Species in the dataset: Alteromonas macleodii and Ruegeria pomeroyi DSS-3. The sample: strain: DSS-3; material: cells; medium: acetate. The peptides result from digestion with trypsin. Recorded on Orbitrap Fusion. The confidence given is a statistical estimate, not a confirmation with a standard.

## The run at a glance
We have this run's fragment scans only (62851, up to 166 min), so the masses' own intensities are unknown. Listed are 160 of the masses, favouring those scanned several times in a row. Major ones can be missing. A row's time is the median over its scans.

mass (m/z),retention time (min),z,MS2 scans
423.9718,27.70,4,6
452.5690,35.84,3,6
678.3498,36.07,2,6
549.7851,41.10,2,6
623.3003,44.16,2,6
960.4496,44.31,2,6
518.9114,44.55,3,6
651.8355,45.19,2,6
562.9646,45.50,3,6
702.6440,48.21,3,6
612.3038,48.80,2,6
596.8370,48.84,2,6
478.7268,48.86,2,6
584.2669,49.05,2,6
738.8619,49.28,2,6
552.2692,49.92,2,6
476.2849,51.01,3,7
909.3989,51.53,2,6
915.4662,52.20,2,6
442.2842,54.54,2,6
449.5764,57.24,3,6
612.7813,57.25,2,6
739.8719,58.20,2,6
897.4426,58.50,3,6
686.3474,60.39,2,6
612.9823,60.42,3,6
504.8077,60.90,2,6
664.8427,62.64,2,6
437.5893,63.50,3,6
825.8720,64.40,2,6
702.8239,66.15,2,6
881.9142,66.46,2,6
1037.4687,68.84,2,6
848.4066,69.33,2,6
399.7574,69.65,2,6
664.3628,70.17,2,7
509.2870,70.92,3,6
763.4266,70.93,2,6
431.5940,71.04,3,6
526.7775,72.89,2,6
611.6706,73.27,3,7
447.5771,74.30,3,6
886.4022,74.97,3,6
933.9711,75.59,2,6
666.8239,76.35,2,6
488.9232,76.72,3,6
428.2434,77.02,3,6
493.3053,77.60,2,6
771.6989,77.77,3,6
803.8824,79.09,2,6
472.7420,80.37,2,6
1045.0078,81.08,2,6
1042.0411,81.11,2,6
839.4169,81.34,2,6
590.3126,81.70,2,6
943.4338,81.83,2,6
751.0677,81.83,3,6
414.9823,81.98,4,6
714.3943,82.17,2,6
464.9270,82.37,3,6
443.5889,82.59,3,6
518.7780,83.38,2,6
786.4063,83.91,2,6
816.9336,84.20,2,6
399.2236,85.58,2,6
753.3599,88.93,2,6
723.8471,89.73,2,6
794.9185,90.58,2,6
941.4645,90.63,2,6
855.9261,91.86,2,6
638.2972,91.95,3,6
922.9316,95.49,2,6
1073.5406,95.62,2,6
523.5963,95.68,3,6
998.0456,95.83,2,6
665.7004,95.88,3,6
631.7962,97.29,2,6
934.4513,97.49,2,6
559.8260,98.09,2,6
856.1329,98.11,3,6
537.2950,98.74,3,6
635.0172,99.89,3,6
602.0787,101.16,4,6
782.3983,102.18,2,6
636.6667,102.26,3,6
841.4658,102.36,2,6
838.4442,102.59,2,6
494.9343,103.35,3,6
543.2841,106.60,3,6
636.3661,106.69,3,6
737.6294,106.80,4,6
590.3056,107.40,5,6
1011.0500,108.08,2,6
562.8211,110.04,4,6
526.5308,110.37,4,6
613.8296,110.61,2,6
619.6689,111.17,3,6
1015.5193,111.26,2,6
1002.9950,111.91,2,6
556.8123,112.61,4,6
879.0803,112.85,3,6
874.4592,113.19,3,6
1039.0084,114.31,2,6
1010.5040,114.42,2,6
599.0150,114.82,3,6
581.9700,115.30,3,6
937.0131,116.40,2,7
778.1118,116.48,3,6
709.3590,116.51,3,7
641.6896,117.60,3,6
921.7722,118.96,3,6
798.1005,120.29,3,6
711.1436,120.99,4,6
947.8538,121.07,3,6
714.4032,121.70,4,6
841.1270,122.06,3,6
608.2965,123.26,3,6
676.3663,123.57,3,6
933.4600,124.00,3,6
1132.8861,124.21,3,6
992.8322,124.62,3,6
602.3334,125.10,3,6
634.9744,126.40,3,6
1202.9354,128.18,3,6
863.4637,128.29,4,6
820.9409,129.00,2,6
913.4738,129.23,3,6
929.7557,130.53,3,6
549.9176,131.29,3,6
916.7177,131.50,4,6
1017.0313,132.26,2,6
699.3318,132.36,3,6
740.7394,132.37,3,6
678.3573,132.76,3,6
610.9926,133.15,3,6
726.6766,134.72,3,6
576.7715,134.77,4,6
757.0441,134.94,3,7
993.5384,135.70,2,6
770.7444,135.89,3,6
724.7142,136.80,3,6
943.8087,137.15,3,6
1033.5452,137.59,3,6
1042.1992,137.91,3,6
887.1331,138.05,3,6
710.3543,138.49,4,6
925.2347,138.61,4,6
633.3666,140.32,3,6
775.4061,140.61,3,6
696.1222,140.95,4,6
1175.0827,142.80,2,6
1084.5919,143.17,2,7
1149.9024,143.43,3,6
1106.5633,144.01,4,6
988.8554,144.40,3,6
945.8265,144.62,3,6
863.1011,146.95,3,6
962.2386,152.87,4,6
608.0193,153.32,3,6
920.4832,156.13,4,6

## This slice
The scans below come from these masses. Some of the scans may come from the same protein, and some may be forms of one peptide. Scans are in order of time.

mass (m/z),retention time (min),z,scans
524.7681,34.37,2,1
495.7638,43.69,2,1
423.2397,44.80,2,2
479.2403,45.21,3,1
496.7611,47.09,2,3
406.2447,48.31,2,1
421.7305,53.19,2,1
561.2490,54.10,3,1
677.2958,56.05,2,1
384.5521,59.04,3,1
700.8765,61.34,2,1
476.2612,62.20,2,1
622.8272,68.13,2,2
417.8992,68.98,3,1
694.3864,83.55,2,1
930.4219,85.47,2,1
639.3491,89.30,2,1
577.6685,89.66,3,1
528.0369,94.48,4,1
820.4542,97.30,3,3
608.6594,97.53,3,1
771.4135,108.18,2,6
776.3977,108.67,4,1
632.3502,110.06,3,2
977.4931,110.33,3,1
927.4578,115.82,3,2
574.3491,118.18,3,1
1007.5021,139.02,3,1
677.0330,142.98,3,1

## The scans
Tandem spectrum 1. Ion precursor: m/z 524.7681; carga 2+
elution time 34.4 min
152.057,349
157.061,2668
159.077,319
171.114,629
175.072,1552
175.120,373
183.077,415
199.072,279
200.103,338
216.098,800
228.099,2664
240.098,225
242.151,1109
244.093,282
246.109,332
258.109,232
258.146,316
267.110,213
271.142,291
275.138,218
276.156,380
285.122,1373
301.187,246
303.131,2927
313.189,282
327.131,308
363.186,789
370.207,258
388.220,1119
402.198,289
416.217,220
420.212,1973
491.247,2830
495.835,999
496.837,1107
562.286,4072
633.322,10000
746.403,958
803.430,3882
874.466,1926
Matches:
1) SSAGIAAAGSEK - very strong, 99%
Peak assignments:
b2-H2O: 157.061
internal-SA: 159.077
internal-GI: 171.114
b2: 175.072
internal-AAG: 200.103
internal-SAG: 216.098
b3-H2O: 228.099
internal-AGI: 242.151
b3: 246.109
y2-H2O: 258.146
internal-AAAG: 271.142
a4: 275.138
y2: 276.156
b4-H2O: 285.122
b4: 303.131
internal-AGIA: 313.189
y3: 363.186
a5: 388.220
y4-H2O: 402.198
b5: 416.217
y4: 420.212
y5: 491.247
y6: 562.286
y7: 633.322
y8: 746.403
y9: 803.430
y10: 874.466

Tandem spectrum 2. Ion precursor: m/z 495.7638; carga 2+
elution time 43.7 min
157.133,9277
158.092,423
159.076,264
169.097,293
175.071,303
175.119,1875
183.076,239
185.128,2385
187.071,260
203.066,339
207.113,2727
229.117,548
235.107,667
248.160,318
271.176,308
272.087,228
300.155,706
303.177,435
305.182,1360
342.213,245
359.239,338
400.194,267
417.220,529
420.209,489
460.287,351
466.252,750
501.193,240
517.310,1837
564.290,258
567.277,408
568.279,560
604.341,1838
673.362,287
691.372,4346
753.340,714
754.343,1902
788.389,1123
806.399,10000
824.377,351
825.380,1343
Matches:
1) AIDSSGTALR - very strong, 99%
Peak assignments:
a2: 157.133
y1-NH3: 158.092
internal-GT: 159.076
internal-SS: 175.071
y1: 175.119
b2: 185.128
internal-DS: 203.066
internal-ID: 229.117
y2-NH3: 271.176
b3: 300.155
y3-NH3: 342.213
y3: 359.239
y4: 460.287
y5: 517.310
y6: 604.341
y7-H2O: 673.362
y7: 691.372
y8-H2O: 788.389
y8: 806.399
Apparently also in the isolation window: YAGEFDGTK, 2+, precursor 494.22. Ions: b2 235.107, y2 248.160, y3 305.182, y4 420.209, y5 567.277, y7 753.340, y8 824.377

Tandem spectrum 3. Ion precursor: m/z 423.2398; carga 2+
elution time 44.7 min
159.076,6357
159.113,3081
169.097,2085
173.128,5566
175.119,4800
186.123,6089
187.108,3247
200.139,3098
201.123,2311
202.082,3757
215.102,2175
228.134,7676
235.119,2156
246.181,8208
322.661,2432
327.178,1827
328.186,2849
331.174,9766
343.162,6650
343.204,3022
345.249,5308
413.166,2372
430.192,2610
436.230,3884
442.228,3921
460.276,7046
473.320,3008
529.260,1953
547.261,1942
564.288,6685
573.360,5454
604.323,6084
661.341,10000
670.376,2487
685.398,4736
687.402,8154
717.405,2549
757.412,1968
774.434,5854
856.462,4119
Matches:
1) ASNLDVVK - very strong, 99%
Peak assignments:
b2: 159.076
y2: 246.181
internal-LDV: 328.186
internal-NLD: 343.162
y3: 345.249
internal-SNLD: 430.192
internal-NLDV: 442.228
y4: 460.276
y5: 573.360
y6-NH3: 670.376
y6: 687.402
y7-NH3: 757.412
y7: 774.434

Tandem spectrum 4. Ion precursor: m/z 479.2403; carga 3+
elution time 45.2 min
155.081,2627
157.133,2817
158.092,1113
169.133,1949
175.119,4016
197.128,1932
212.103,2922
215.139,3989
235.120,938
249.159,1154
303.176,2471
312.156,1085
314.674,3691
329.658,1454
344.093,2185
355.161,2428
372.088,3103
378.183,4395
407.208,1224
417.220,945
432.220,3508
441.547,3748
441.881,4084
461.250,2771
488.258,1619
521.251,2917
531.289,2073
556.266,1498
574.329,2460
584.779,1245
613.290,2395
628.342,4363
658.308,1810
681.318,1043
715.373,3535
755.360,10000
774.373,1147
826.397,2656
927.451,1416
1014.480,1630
Matches:
1) IPGGPSTAPHNMTR - very strong, 99%
Peak assignments:
y1-NH3: 158.092
y1: 175.119
internal-PGG: 212.103
y5++: 329.658
y6++: 378.183
y3: 407.208
y13+++: 441.547
y13+++ M+1: 441.881
y4: 521.251
y10++: 556.266
y11++: 584.779
y12++: 613.290
y5: 658.308
y6: 755.360
y7: 826.397
y8: 927.451
y9: 1014.480
Apparently also in the isolation window: ELSPVEAGR, 2+, precursor 479.25. Ions: y3 303.176, y4 432.220, y5 531.289, y6 628.342, y7 715.373

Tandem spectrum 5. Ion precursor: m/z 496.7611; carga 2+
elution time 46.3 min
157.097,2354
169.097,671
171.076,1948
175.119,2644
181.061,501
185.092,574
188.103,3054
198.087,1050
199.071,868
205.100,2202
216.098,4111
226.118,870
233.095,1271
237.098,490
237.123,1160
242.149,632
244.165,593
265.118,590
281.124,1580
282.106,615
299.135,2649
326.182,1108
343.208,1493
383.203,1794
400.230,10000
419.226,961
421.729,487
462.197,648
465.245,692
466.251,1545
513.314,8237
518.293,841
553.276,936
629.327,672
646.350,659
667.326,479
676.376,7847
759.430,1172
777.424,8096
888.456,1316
Matches:
1) NTTYLGPAR - very strong, 99%
Peak assignments:
internal-PA: 169.097
y1: 175.119
a2: 188.103
b2-H2O: 198.087
b2-NH3: 199.071
b2: 216.098
internal-GPA: 226.118
internal-TY-CO: 237.123
internal-TY: 265.118
b3-H2O: 299.135
y3-NH3: 326.182
y3: 343.208
y4-NH3: 383.203
y4: 400.230
b4-H2O: 462.197
y5: 513.314
y6: 676.376
y7: 777.424

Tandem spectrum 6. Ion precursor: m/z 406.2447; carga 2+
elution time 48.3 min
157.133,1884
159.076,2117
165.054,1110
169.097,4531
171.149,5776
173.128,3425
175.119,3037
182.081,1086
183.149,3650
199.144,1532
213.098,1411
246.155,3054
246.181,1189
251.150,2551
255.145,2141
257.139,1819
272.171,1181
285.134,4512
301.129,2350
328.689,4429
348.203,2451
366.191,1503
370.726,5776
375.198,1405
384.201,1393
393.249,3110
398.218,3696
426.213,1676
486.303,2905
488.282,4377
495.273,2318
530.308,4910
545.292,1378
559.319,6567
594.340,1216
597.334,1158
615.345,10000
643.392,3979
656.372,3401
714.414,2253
Matches:
1) APLHFVK - very strong, 99%
Peak assignments:
b2: 169.097
y2: 246.181
y6++: 370.726
y3: 393.249
y4: 530.308
y5: 643.392

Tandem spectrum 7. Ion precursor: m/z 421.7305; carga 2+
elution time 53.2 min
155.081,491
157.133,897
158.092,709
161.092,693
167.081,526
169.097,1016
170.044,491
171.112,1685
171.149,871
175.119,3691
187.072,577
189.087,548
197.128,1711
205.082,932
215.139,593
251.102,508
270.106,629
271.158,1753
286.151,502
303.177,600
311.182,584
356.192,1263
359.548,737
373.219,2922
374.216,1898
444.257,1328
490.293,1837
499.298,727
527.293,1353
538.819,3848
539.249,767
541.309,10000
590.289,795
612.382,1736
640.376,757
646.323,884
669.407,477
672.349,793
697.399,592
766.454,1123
Matches:
1) GLMPAPTR - very strong, 99%
Peak assignments:
y1-NH3: 158.092
internal-PA: 169.097
b2: 171.112
y1: 175.119
y5++: 271.158
y3-NH3: 356.192
y3: 373.219
y4: 444.257
y5: 541.309
y6: 672.349

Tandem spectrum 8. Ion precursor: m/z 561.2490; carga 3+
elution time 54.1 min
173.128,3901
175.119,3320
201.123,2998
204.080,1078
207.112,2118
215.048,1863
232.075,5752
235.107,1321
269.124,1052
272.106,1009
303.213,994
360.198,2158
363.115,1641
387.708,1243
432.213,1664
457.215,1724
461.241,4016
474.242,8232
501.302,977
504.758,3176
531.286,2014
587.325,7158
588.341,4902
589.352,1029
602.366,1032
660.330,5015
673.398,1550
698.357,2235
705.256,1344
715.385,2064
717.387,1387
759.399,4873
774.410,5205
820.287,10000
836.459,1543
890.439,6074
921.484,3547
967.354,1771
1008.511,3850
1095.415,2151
Matches:
1) DGREC[Carbamidomethyl]SDFQINGQR - very strong, 99%
Peak assignments:
y1: 175.119
y3: 360.198
y4-NH3: 457.215
y4: 474.242
y5: 587.325
y6-NH3: 698.357
b6: 705.256
y6: 715.385
b7: 820.287
b8: 967.354
b9: 1095.415
Apparently also in the isolation window: AC[Carbamidomethyl]MVEVAGER, 2+, precursor 561.26. Ions: b2 232.075, b3 363.115, y5 531.286, y6 660.330, y7 759.399, y8 890.439

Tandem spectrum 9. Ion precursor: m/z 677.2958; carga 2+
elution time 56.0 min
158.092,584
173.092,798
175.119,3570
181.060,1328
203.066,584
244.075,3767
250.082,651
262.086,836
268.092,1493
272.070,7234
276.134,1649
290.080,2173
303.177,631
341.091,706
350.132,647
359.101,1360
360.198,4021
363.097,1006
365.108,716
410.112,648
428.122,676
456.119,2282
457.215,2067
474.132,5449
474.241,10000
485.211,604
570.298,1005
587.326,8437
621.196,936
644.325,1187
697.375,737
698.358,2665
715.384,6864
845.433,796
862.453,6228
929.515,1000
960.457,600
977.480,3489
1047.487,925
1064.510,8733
Compared with scan 8, this peptide measures about 328.15 Da lighter. The peaks in common include that scan's y1, y3, y4, y5 and y6.
Matches:
1) EC[Carbamidomethyl]SDFQINGQR - very strong, 99%
Peak assignments:
y1-NH3: 158.092
y1: 175.119
internal-SD: 203.066
a2: 262.086
b2-H2O: 272.070
internal-FQ: 276.134
b2: 290.080
y2: 303.177
internal-SDF: 350.132
b3-H2O: 359.101
y3: 360.198
internal-C[Carbamidomethyl]SD: 363.097
y4-NH3: 457.215
b4-H2O: 474.132
y4: 474.241
y5-NH3: 570.298
y5: 587.326
b5-H2O: 621.196
y6-NH3: 698.358
y6: 715.384
y7-NH3: 845.433
y7: 862.453
y8-NH3: 960.457
y8: 977.480
y9-NH3: 1047.487
y9: 1064.510

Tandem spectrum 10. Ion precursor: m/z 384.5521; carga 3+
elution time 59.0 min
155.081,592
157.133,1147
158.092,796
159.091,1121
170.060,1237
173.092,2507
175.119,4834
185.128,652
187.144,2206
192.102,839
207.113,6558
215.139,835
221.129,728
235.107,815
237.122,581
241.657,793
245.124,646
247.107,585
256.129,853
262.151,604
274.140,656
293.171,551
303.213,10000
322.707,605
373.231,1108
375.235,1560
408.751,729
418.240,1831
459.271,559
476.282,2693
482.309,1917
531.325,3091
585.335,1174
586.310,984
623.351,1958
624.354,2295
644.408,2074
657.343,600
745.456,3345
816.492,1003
Matches:
1) AYTATLLDKR - very strong, 99%
Peak assignments:
internal-TA-H2O: 155.081
y1-NH3: 158.092
internal-TA: 173.092
y1: 175.119
internal-TL-CO: 187.144
a2: 207.113
internal-TL: 215.139
b2: 235.107
internal-TAT-H2O: 256.129
internal-TAT: 274.140
y2: 303.213
y5++: 322.707
y6++: 373.231
y7++: 408.751
y3: 418.240
y8++: 459.271
y4: 531.325
y5: 644.408
y6: 745.456
y7: 816.492

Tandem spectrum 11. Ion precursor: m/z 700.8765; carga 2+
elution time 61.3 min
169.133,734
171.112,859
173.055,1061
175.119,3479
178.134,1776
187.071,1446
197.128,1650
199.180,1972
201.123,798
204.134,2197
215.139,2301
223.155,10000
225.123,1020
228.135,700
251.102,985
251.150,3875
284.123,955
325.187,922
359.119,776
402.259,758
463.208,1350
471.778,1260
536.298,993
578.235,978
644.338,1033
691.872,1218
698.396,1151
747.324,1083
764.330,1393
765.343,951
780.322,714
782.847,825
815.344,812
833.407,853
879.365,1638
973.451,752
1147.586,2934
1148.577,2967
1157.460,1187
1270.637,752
Matches:
1) ISEENLAIEARR - strong, 95%
Peak assignments:
y1: 175.119
b2: 201.123
y3: 402.259
y8++: 471.778
y9++: 536.298
y11++: 644.338
parent-H2O++: 691.872
y6-NH3: 698.396
y11-NH3: 1270.637

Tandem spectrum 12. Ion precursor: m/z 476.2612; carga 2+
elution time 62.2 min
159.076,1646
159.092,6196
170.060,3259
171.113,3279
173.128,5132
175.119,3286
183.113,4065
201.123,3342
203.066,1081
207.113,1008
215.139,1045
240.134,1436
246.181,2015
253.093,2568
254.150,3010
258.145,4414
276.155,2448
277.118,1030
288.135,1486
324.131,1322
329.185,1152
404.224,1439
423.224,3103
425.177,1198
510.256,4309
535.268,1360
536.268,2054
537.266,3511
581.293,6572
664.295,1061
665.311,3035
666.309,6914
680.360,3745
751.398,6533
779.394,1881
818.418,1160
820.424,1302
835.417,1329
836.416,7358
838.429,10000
Matches:
1) ISAVASFEK - very strong, 99%
Peak assignments:
internal-SA: 159.076
internal-AV: 171.113
a2: 173.128
b2-H2O: 183.113
b2: 201.123
b3-H2O: 254.150
y2-H2O: 258.145
y2: 276.155
internal-FE: 277.118
y3: 423.224
y4: 510.256
y5: 581.293
y6: 680.360
y7: 751.398
y8-H2O: 820.424
y8: 838.429

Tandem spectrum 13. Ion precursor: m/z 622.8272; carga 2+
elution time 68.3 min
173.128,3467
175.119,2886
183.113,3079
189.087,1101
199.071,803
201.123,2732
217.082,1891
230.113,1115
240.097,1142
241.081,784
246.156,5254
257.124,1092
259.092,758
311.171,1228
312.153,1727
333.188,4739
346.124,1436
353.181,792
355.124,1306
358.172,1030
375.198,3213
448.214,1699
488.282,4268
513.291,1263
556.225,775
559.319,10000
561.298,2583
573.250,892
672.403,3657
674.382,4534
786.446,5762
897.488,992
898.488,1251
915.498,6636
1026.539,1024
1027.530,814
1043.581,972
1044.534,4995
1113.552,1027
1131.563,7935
Compared with scan 11, the neutral mass is about 156.10 Da lighter. Recurring here: that scan's b2 and y1. Shifted by that mass: scan 11's y3 to 246.156 (y2 here).
Matches:
1) ISEENLAIEAR - very strong, 99%
Peak assignments:
a2: 173.128
y1: 175.119
b2-H2O: 183.113
internal-SE-CO: 189.087
internal-SE-H2O: 199.071
b2: 201.123
internal-SE: 217.082
internal-EE-H2O: 241.081
y2: 246.156
internal-EE: 259.092
b3-H2O: 312.153
internal-SEE: 346.124
y3-NH3: 358.172
y3: 375.198
y4: 488.282
b5-NH3: 556.225
y5: 559.319
b5: 573.250
y6: 672.403
y7: 786.446
y9: 1044.534
y10-H2O: 1113.552
y10: 1131.563
Apparently also in the isolation window: VTQQILLDGTR, 2+, precursor 622.35. Ions: y3 333.188, y4 448.214, y5 561.298, y6 674.382, y9 1043.581

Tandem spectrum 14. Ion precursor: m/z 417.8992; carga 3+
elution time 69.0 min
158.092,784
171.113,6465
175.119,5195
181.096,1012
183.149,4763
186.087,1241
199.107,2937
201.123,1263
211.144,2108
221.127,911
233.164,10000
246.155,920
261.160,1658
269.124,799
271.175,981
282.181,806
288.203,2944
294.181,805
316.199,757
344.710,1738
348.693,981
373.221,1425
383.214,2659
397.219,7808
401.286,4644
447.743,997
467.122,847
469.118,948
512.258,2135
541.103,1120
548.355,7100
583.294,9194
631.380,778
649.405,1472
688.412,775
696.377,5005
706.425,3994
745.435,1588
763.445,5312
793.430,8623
Matches:
1) FLPTPLAEHAR - very strong, 99%
Peak assignments:
y1-NH3: 158.092
internal-PT-CO: 171.113
y1: 175.119
internal-PT-H2O: 181.096
internal-LP-CO: 183.149
internal-PT: 199.107
internal-LP: 211.144
a2: 233.164
y2: 246.155
b2: 261.160
internal-PLA: 282.181
y6++: 348.693
y3: 383.214
y7++: 397.219
y8++: 447.743
y4: 512.258
y5: 583.294
y6: 696.377
y7: 793.430
Apparently also in the isolation window: AGGTFILR, 2+, precursor 417.74. Ions: b3 186.087, y2 288.203, y3 401.286, y4 548.355, y5 649.405, y6 706.425, y7 763.445

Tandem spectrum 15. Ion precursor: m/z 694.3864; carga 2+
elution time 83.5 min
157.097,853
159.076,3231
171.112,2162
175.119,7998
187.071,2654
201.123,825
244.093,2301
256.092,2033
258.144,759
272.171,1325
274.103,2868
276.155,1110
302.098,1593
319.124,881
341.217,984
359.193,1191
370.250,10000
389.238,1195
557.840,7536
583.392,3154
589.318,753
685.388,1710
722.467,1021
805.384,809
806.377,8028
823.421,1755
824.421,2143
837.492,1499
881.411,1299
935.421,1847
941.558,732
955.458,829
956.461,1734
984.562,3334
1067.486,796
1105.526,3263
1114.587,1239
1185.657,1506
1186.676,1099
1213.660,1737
Matches:
1) ASDIFDRPVLVR - very strong, 99%
Peak assignments:
b2: 159.076
y1: 175.119
b3-H2O: 256.092
b3: 274.103
y6++: 370.250
y9++: 557.840
y5: 583.392
parent-H2O++: 685.388
y6-NH3: 722.467
b7: 805.384
y7-NH3: 837.492
y8-NH3: 984.562
b10: 1114.587
a11: 1185.657
b11: 1213.660
Apparently also in the isolation window: AVIGLEPGQSFDR, 2+, precursor 694.86. Ions: b2 171.112, b4 341.217, y7 806.377, y8 935.421, y10 1105.526

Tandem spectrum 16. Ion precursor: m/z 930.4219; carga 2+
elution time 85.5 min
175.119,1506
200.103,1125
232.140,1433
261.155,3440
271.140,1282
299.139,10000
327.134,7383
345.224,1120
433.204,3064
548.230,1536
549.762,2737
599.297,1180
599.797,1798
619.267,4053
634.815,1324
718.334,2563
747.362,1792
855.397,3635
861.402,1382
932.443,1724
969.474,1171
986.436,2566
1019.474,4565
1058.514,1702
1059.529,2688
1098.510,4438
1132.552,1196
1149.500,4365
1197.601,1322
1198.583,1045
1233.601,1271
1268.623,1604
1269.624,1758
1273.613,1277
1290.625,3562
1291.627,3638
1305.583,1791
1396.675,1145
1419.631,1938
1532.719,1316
Matches: unassigned
Some peaks fit a peptide that may have been co-isolated: AASRPVNDSAEVAQVGTISANGESEIGR, 3+, precursor 929.13. Ions: y1 175.119, y2 232.140, y3 345.224, y7 747.362, y8 861.402, y9 932.443, b10 969.474, y10 1019.474, b11 1098.510, y11 1132.552, y12 1233.601, b13 1268.623, y13 1290.625, b14 1396.675

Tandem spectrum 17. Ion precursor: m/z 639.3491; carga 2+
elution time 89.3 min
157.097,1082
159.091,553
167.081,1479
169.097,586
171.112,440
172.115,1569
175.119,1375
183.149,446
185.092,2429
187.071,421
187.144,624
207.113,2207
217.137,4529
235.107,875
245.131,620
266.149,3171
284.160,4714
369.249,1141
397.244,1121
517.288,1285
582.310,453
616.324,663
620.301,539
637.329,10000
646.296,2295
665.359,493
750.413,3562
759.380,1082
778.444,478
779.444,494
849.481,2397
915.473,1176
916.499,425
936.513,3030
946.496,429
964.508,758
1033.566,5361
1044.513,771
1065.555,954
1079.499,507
Matches:
1) MIPSVLPTYTR - very strong, 99%
Peak assignments:
internal-PS-CO: 157.097
internal-PS-H2O: 167.081
y1: 175.119
internal-PS: 185.092
a2: 217.137
b2: 245.131
internal-PSV-H2O: 266.149
internal-PSV: 284.160
internal-IPSV: 397.244
y9++: 517.288
y5-NH3: 620.301
y5: 637.329
y6: 750.413
y7: 849.481
y8: 936.513
y9: 1033.566

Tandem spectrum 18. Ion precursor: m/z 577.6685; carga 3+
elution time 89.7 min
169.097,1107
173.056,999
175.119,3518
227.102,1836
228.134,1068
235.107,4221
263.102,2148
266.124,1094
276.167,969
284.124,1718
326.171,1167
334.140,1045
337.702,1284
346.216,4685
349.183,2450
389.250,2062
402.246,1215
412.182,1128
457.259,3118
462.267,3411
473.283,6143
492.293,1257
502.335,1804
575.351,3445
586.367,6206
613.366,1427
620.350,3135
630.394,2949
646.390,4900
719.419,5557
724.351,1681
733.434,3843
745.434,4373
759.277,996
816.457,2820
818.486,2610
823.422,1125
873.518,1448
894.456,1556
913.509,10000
Matches:
1) AGLIHQVVPADQLLTR - very strong, 99%
Peak assignments:
internal-PA: 169.097
y1: 175.119
internal-QV: 228.134
internal-HQ: 266.124
y2: 276.167
internal-PAD: 284.124
y3: 389.250
internal-PADQ: 412.182
y8++: 457.259
b5: 492.293
y4: 502.335
y5-NH3: 613.366
b6: 620.350
y5: 630.394
b7: 719.419
y7: 816.457
b8: 818.486
y8: 913.509
Apparently also in the isolation window: DGDTGSPEVQVAILSSR, 3+, precursor 577.62. Ions: b2 173.056, y3 349.183, y4 462.267, y5 575.351, y6 646.390, b8 759.277, y8 873.518

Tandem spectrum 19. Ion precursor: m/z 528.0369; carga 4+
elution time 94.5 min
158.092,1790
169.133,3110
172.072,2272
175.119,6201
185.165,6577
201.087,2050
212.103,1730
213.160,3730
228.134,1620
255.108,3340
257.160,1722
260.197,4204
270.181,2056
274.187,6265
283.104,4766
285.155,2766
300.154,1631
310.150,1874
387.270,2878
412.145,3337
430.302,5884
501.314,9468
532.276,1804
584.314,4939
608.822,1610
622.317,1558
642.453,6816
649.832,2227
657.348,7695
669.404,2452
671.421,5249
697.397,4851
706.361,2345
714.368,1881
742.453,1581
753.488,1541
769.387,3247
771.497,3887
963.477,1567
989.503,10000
Matches:
1) QRLEGLIATHPNVFEEVR at M+1 - strong, 90%
Peak assignments:
y1-NH3: 158.092
y1: 175.119
y2-NH3: 257.160
y2: 274.187
internal-LEG: 300.154
internal-ATH: 310.150
y4: 532.276
b5: 584.314
y11++: 649.832
b12-NH3++: 657.348
a6: 669.404
b6: 697.397
y8: 989.503

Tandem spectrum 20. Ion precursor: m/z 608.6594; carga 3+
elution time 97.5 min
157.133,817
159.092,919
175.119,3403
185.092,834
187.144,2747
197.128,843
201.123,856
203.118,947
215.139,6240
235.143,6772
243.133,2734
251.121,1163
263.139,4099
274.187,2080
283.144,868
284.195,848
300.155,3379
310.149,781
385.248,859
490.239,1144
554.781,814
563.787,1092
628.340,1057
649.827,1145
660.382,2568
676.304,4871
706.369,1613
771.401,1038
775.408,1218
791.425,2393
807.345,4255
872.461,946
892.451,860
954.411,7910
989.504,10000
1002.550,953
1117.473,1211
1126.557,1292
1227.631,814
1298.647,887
Matches:
1) LEGLIATHPNVFEEVR - very strong, 99%
Peak assignments:
y1: 175.119
a2: 215.139
b2: 243.133
y2: 274.187
internal-GLI: 284.195
b3: 300.155
internal-ATH: 310.149
y9-H2O++: 554.781
y9++: 563.787
y11++: 649.827
y12++: 706.369
y14++: 791.425
y7: 892.451
y8: 989.504
y9: 1126.557
y11: 1298.647

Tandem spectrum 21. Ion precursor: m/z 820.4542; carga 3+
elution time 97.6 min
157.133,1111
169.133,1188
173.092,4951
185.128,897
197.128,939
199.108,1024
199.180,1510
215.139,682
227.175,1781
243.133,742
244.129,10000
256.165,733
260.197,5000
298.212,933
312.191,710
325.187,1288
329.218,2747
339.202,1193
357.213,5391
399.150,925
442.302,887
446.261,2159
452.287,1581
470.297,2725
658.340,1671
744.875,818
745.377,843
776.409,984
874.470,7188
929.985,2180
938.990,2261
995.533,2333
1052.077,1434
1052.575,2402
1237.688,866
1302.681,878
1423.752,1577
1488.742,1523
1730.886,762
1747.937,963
Matches:
1) TAAILIEPVQGEGGIRPVPDADLK - very strong, 99%
Peak assignments:
internal-AI-CO: 157.133
internal-PV-CO: 169.133
b2: 173.092
internal-AI: 185.128
internal-PV: 197.128
internal-IL-CO: 199.180
internal-IE-CO: 215.139
internal-IL: 227.175
internal-IE: 243.133
b3: 244.129
internal-AAI: 256.165
y2: 260.197
internal-AIL: 298.212
internal-PVQ: 325.187
a4: 329.218
b4-H2O: 339.202
b4: 357.213
internal-PDAD: 399.150
a5: 442.302
y4: 446.261
b5-H2O: 452.287
b5: 470.297
y6: 658.340
y15++: 776.409
y17++: 874.470
y18-H2O++: 929.985
y18++: 938.990
y19++: 995.533
y20++: 1052.077
y20++ M+1: 1052.575
y12: 1237.688
y14: 1423.752
y17: 1747.937

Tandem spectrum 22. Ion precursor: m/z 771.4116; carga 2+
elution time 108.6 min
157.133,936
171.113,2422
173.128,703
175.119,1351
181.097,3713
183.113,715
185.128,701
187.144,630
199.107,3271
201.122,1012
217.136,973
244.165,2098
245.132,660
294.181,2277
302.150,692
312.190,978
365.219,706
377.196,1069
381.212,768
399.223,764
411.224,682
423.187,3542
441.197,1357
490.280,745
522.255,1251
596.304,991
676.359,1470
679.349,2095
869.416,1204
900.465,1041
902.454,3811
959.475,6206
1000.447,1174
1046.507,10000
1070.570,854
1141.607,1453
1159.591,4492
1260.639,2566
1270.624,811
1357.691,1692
Matches:
1) IAPTLSGPEWIMAR - very strong, 99%
Peak assignments:
a2: 157.133
internal-PT-CO: 171.113
internal-LS-CO: 173.128
y1: 175.119
internal-PT-H2O: 181.097
internal-LS-H2O: 183.113
b2: 185.128
internal-PT: 199.107
internal-LS: 201.122
internal-IM-CO: 217.136
internal-IM: 245.132
internal-PTL-H2O: 294.181
internal-PTL: 312.190
b4-H2O: 365.219
y3: 377.196
internal-PTLS: 399.223
y4: 490.280
y5: 676.359
y12++: 679.349
y7: 902.454
y8: 959.475
y9: 1046.507
y10: 1159.591
y11: 1260.639
y12: 1357.691

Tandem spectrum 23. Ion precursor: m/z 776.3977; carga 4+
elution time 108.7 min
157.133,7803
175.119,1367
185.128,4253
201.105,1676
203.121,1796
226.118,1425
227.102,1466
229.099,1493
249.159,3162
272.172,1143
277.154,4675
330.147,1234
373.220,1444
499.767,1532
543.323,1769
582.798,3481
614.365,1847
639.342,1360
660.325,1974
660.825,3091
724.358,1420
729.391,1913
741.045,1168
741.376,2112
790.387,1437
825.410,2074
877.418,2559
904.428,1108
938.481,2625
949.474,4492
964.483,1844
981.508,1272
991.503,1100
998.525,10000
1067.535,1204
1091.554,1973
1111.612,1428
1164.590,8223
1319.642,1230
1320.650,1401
Matches:
1) ALTDQAQNLWHVSNLYHIPQQQALADK - weak, 60%
Peak assignments:
a2: 157.133
b2: 185.128
y9++: 499.767
b13-NH3++: 724.358
y17++: 981.508
y9: 998.525
y10: 1111.612
b23-NH3++: 1320.650
Apparently also in the isolation window: GFGTVGAQASPAGYLGYDAGLTPR, 3+, precursor 776.05. Ions: y1 175.119, y2 272.172, y3 373.220, y5 543.323, y6 614.365, y7 729.391, y9 949.474

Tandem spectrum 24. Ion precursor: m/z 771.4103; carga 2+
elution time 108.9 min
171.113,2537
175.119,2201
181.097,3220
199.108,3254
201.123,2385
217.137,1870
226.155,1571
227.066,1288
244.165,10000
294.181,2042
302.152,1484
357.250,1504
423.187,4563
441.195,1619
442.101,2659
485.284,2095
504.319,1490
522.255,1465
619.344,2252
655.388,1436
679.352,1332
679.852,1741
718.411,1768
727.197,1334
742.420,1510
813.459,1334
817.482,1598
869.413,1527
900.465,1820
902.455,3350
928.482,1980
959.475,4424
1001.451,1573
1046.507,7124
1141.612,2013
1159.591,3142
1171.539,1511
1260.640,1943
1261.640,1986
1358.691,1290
Same precursor as scan 22 and at about the same time. The peaks in common include scan 22's y1, y7, y8, y9, y10, y11 and y12++.
Matches:
1) IAPTLSGPEWIMAR - very strong, 99%
Peak assignments:
y1: 175.119
y12++: 679.352
y12++ M+1: 679.852
y7: 902.455
y8: 959.475
y9: 1046.507
y10: 1159.591
y11: 1260.640
y11 M+1: 1261.640

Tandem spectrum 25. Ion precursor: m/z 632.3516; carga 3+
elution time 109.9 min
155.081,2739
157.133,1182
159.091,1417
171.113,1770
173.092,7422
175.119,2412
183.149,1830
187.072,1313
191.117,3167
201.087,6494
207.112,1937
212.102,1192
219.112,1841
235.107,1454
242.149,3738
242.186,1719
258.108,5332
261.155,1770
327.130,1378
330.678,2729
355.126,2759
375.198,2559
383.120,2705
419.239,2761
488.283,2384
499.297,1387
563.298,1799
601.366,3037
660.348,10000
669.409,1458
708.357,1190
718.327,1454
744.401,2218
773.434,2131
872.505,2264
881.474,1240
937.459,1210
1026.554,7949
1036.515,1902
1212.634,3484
Matches:
1) AEGLALKWPNDVLLNGGK - strong, 90%
Peak assignments:
immonium W: 159.091
a2: 173.092
b2: 201.087
internal-GLA: 242.149
b3: 258.108
y3: 261.155
internal-PND: 327.130
y4: 375.198
y5: 488.283
y6: 601.366
y10: 1026.554
y11: 1212.634

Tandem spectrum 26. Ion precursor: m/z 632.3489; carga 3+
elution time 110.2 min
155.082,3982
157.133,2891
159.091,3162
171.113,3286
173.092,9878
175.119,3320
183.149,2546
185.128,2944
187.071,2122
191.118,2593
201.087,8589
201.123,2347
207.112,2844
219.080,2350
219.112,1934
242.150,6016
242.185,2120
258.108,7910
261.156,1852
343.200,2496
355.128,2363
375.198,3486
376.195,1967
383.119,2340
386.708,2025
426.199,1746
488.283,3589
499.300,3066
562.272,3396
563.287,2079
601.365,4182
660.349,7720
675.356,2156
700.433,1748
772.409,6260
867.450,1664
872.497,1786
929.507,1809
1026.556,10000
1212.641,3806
Same precursor as scan 25 and at about the same time. The peaks in common include scan 25's b2, b3, y3, y4, y5, y6, y10 and y11.
Matches:
1) AEGLALKWPNDVLLNGGK - very strong, 99%
Peak assignments:
internal-LA-CO: 157.133
immonium W: 159.091
internal-GL: 171.113
a2: 173.092
internal-LA: 185.128
internal-EG: 187.071
b2: 201.087
internal-GLA: 242.150
internal-LK: 242.185
b3: 258.108
y3: 261.156
y4: 375.198
internal-PNDV: 426.199
y5: 488.283
internal-ALKW: 499.300
y6: 601.365
y7: 700.433
y9: 929.507
y10: 1026.556
y11: 1212.641

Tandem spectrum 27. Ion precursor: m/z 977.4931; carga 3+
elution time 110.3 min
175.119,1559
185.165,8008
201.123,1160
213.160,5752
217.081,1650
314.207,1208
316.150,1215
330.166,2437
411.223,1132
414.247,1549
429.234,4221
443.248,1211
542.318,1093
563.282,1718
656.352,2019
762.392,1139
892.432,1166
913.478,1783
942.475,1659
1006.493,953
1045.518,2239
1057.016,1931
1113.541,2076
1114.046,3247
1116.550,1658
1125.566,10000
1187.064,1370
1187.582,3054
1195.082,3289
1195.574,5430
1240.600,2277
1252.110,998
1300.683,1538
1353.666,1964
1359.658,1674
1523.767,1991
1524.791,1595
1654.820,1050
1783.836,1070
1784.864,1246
Matches:
1) LVTDIYNTQVEMGLLDPDKEQNPAAR - very strong, 99%
Peak assignments:
y1: 175.119
a2: 185.165
internal-VT: 201.123
b2: 213.160
internal-TD: 217.081
b3: 314.207
internal-VTD: 316.150
internal-TDI: 330.166
b4-H2O: 411.223
y4: 414.247
b4: 429.234
b5: 542.318
y10++: 563.282
y6: 656.352
y14++: 762.392
y16++: 892.432
y8: 913.478
y20++: 1113.541
y20++ M+1: 1114.046
y10: 1125.566
y21++: 1195.082
y21++ M+1: 1195.574
y11: 1240.600
y12: 1353.666
y24++: 1359.658
y14: 1523.767
y15: 1654.820
y16: 1783.836

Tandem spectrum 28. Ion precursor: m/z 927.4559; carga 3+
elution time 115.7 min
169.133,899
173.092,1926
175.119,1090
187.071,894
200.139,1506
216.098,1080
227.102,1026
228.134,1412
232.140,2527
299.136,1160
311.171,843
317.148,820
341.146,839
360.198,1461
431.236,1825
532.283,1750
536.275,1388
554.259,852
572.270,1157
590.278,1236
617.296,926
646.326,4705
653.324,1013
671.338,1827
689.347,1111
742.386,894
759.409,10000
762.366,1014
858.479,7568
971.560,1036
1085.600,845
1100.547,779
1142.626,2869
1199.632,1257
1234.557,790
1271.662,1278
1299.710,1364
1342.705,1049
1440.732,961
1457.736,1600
Matches:
1) TATSQTVGTFETVDAEGNLVLNTAQGR - strong, 90%
Peak assignments:
b2: 173.092
y1: 175.119
internal-DA: 187.071
internal-NL-CO: 200.139
internal-SQ: 216.098
internal-NL: 228.134
y2: 232.140
internal-TSQ-H2O: 299.136
internal-TSQ: 317.148
y3: 360.198
y4: 431.236
y5: 532.283
b6-H2O: 572.270
b6: 590.278
y6: 646.326
b7-H2O: 671.338
b7: 689.347
y7-NH3: 742.386
y7: 759.409
y8: 858.479
y9: 971.560
y10: 1085.600
y11: 1142.626
y12: 1271.662
y13: 1342.705
y14: 1457.736

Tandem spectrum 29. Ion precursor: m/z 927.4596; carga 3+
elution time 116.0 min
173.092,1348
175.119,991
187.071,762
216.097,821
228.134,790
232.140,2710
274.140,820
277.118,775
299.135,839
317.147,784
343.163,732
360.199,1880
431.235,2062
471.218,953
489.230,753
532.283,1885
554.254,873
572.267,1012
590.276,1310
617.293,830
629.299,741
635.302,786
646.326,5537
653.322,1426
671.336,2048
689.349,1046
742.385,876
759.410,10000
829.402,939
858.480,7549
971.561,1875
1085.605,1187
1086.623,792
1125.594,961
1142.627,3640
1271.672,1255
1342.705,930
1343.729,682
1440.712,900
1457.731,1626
Same precursor as scan 28 and at about the same time. Shared peaks include scan 28's y7, y8, y9, y10, y11, y12, y13 and y14.
Matches:
1) TATSQTVGTFETVDAEGNLVLNTAQGR - very strong, 99%
Peak assignments:
b2: 173.092
y1: 175.119
internal-DA: 187.071
internal-SQ: 216.097
internal-NL: 228.134
y2: 232.140
b3: 274.140
internal-FE: 277.118
internal-TSQ-H2O: 299.135
internal-TSQ: 317.147
b4-H2O: 343.163
y3: 360.199
y4: 431.235
b5-H2O: 471.218
b5: 489.230
y5: 532.283
b6-H2O: 572.267
b6: 590.276
y6-NH3: 629.299
y6: 646.326
b7-H2O: 671.336
b7: 689.349
y7-NH3: 742.385
y7: 759.410
b9-H2O: 829.402
y8: 858.480
y9: 971.561
y10: 1085.605
y11-NH3: 1125.594
y11: 1142.627
y12: 1271.672
y13: 1342.705
y14-NH3: 1440.712
y14: 1457.731

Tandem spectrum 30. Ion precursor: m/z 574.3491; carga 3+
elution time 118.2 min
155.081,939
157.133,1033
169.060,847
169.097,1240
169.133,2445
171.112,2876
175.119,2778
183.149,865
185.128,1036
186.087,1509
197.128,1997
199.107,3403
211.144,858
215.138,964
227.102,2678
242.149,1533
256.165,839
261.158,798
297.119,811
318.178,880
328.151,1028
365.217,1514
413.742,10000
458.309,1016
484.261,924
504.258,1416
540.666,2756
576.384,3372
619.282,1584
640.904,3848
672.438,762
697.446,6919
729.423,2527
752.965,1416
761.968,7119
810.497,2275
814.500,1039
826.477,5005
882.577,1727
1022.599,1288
Matches:
1) TPEIELRPITILIGR - very strong, 99%
Peak assignments:
a2: 171.112
y1: 175.119
internal-PI-CO: 183.149
internal-IT-H2O: 197.128
b2: 199.107
internal-PI: 211.144
internal-IT: 215.138
internal-PE: 227.102
b3: 328.151
y4: 458.309
y14+++: 540.666
y10++: 576.384
y11++: 640.904
y6: 672.438
y12++: 697.446
y13-H2O++: 752.965
y13++: 761.968
y14++: 810.497
y8: 882.577

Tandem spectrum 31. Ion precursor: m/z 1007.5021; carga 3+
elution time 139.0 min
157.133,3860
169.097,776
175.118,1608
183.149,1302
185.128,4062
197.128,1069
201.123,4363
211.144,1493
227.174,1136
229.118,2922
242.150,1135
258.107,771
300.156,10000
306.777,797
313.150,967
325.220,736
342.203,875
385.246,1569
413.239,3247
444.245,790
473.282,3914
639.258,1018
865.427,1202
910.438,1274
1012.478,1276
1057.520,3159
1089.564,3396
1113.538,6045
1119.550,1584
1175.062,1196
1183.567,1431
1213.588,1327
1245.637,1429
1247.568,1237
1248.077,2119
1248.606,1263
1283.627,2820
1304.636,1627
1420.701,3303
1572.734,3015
Matches: no confident match

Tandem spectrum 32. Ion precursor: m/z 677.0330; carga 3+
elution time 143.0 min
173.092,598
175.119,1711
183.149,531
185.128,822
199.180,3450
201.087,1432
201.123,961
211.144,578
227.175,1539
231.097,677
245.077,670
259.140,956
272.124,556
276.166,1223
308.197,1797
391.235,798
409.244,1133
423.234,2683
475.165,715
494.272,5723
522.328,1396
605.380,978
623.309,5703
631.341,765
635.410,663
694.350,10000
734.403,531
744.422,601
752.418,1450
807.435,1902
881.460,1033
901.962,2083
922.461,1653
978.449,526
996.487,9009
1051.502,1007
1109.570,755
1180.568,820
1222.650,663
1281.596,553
Matches:
1) LLPPLTLTEEDIAEAFTR - very strong, 99%
Peak assignments:
internal-AE-CO: 173.092
y1: 175.119
internal-LP-CO: 183.149
internal-IA: 185.128
a2: 199.180
internal-AE: 201.087
internal-LP: 211.144
b2: 227.175
internal-TE: 231.097
internal-ED: 245.077
y2-NH3: 259.140
internal-AEA: 272.124
y2: 276.166
internal-LPP: 308.197
internal-PPLT: 409.244
y3: 423.234
internal-TEED: 475.165
y4: 494.272
internal-PPLTL: 522.328
y5: 623.309
b6: 635.410
y6: 694.350
y7: 807.435
y16++: 901.962
y8: 922.461
y9: 1051.502
b11: 1222.650
y11: 1281.596

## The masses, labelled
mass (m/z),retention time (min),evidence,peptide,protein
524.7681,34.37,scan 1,SSAGIAAAGSEK,argD
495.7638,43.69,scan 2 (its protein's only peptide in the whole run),AIDSSGTALR,DUF2059 domain-containing protein (Q5LRX8) (rests on one peptide)
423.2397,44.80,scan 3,ASNLDVVK,argD
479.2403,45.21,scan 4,IPGGPSTAPHNMTR,fabJ-2
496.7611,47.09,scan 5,NTTYLGPAR,Endonuclease GajA/Old nuclease/RecF-like AAA domain-containing protein (Q5LSS3)
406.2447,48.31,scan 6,APLHFVK,argD
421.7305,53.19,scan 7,GLMPAPTR,fabJ-2
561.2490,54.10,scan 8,DGREC[Carbamidomethyl]SDFQINGQR,Endonuclease GajA/Old nuclease/RecF-like AAA domain-containing protein (Q5LSS3)
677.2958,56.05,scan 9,EC[Carbamidomethyl]SDFQINGQR,Endonuclease GajA/Old nuclease/RecF-like AAA domain-containing protein (Q5LSS3)
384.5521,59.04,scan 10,AYTATLLDKR,fabJ-2
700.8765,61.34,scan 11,ISEENLAIEARR,Endonuclease GajA/Old nuclease/RecF-like AAA domain-containing protein (Q5LSS3)
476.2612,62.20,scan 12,ISAVASFEK,Endonuclease GajA/Old nuclease/RecF-like AAA domain-containing protein (Q5LSS3)
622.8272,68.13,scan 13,ISEENLAIEAR,Endonuclease GajA/Old nuclease/RecF-like AAA domain-containing protein (Q5LSS3)
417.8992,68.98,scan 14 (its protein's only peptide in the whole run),FLPTPLAEHAR,"Polar amino acid uptake family ABC transporter, periplasmic substrate-binding protein, putative (Q5LP13) (rests on one peptide)"
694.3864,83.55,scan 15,ASDIFDRPVLVR,Endonuclease GajA/Old nuclease/RecF-like AAA domain-containing protein (Q5LSS3)
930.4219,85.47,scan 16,unknown,-
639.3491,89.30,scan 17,MIPSVLPTYTR,argD
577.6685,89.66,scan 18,AGLIHQVVPADQLLTR,fabJ-2
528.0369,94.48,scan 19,QRLEGLIATHPNVFEEVR at M+1,argD
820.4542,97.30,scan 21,TAAILIEPVQGEGGIRPVPDADLK,argD
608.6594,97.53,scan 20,LEGLIATHPNVFEEVR,argD
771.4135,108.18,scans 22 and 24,IAPTLSGPEWIMAR,biotin--[biotin carboxyl-carrier protein] ligase (Q5LPT7)
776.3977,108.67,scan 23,ALTDQAQNLWHVSNLYHIPQQQALADK (uncertain),"argD, if the peptide is right"
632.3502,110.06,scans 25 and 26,AEGLALKWPNDVLLNGGK,biotin--[biotin carboxyl-carrier protein] ligase (Q5LPT7)
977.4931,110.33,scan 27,LVTDIYNTQVEMGLLDPDKEQNPAAR,fabJ-2
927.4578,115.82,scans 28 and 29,TATSQTVGTFETVDAEGNLVLNTAQGR,biotin--[biotin carboxyl-carrier protein] ligase (Q5LPT7)
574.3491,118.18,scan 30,TPEIELRPITILIGR,Endonuclease GajA/Old nuclease/RecF-like AAA domain-containing protein (Q5LSS3)
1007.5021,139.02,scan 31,unknown,-
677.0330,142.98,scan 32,LLPPLTLTEEDIAEAFTR,argD

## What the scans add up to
- Scans 1, 3, 6, 17, 19, 20, 21 and 32: 8 peptides of Acetylornithine aminotransferase (argD, Q5LUU0). These scans cover residues 1-18, 133-144, 175-198, 308-325, 337-344 and 363-380 of its 391 residues. Scan 23 may belong here too.
- Scans 4, 7, 10, 18 and 27: 5 peptides of Fatty oxidation complex, alpha subunit (fabJ-2, Q5LKF7). These scans cover residues 179-194, 220-233, 247-254, 358-367 and 551-576 of its 714 residues.
- Scans 5, 8, 9, 11, 12, 13, 15 and 30: 8 peptides of Endonuclease GajA/Old nuclease/RecF-like AAA domain-containing protein (SPO1693, Q5LSS3). These scans cover residues 16-30, 147-169, 183-194, 229-240 and 309-317 of its 531 residues.
- Scans 22, 24, 25, 26, 28 and 29: 3 peptides of biotin--[biotin carboxyl-carrier protein] ligase (SPO2762, Q5LPT7). These scans cover residues 26-39, 96-113 and 213-239 of its 249 residues.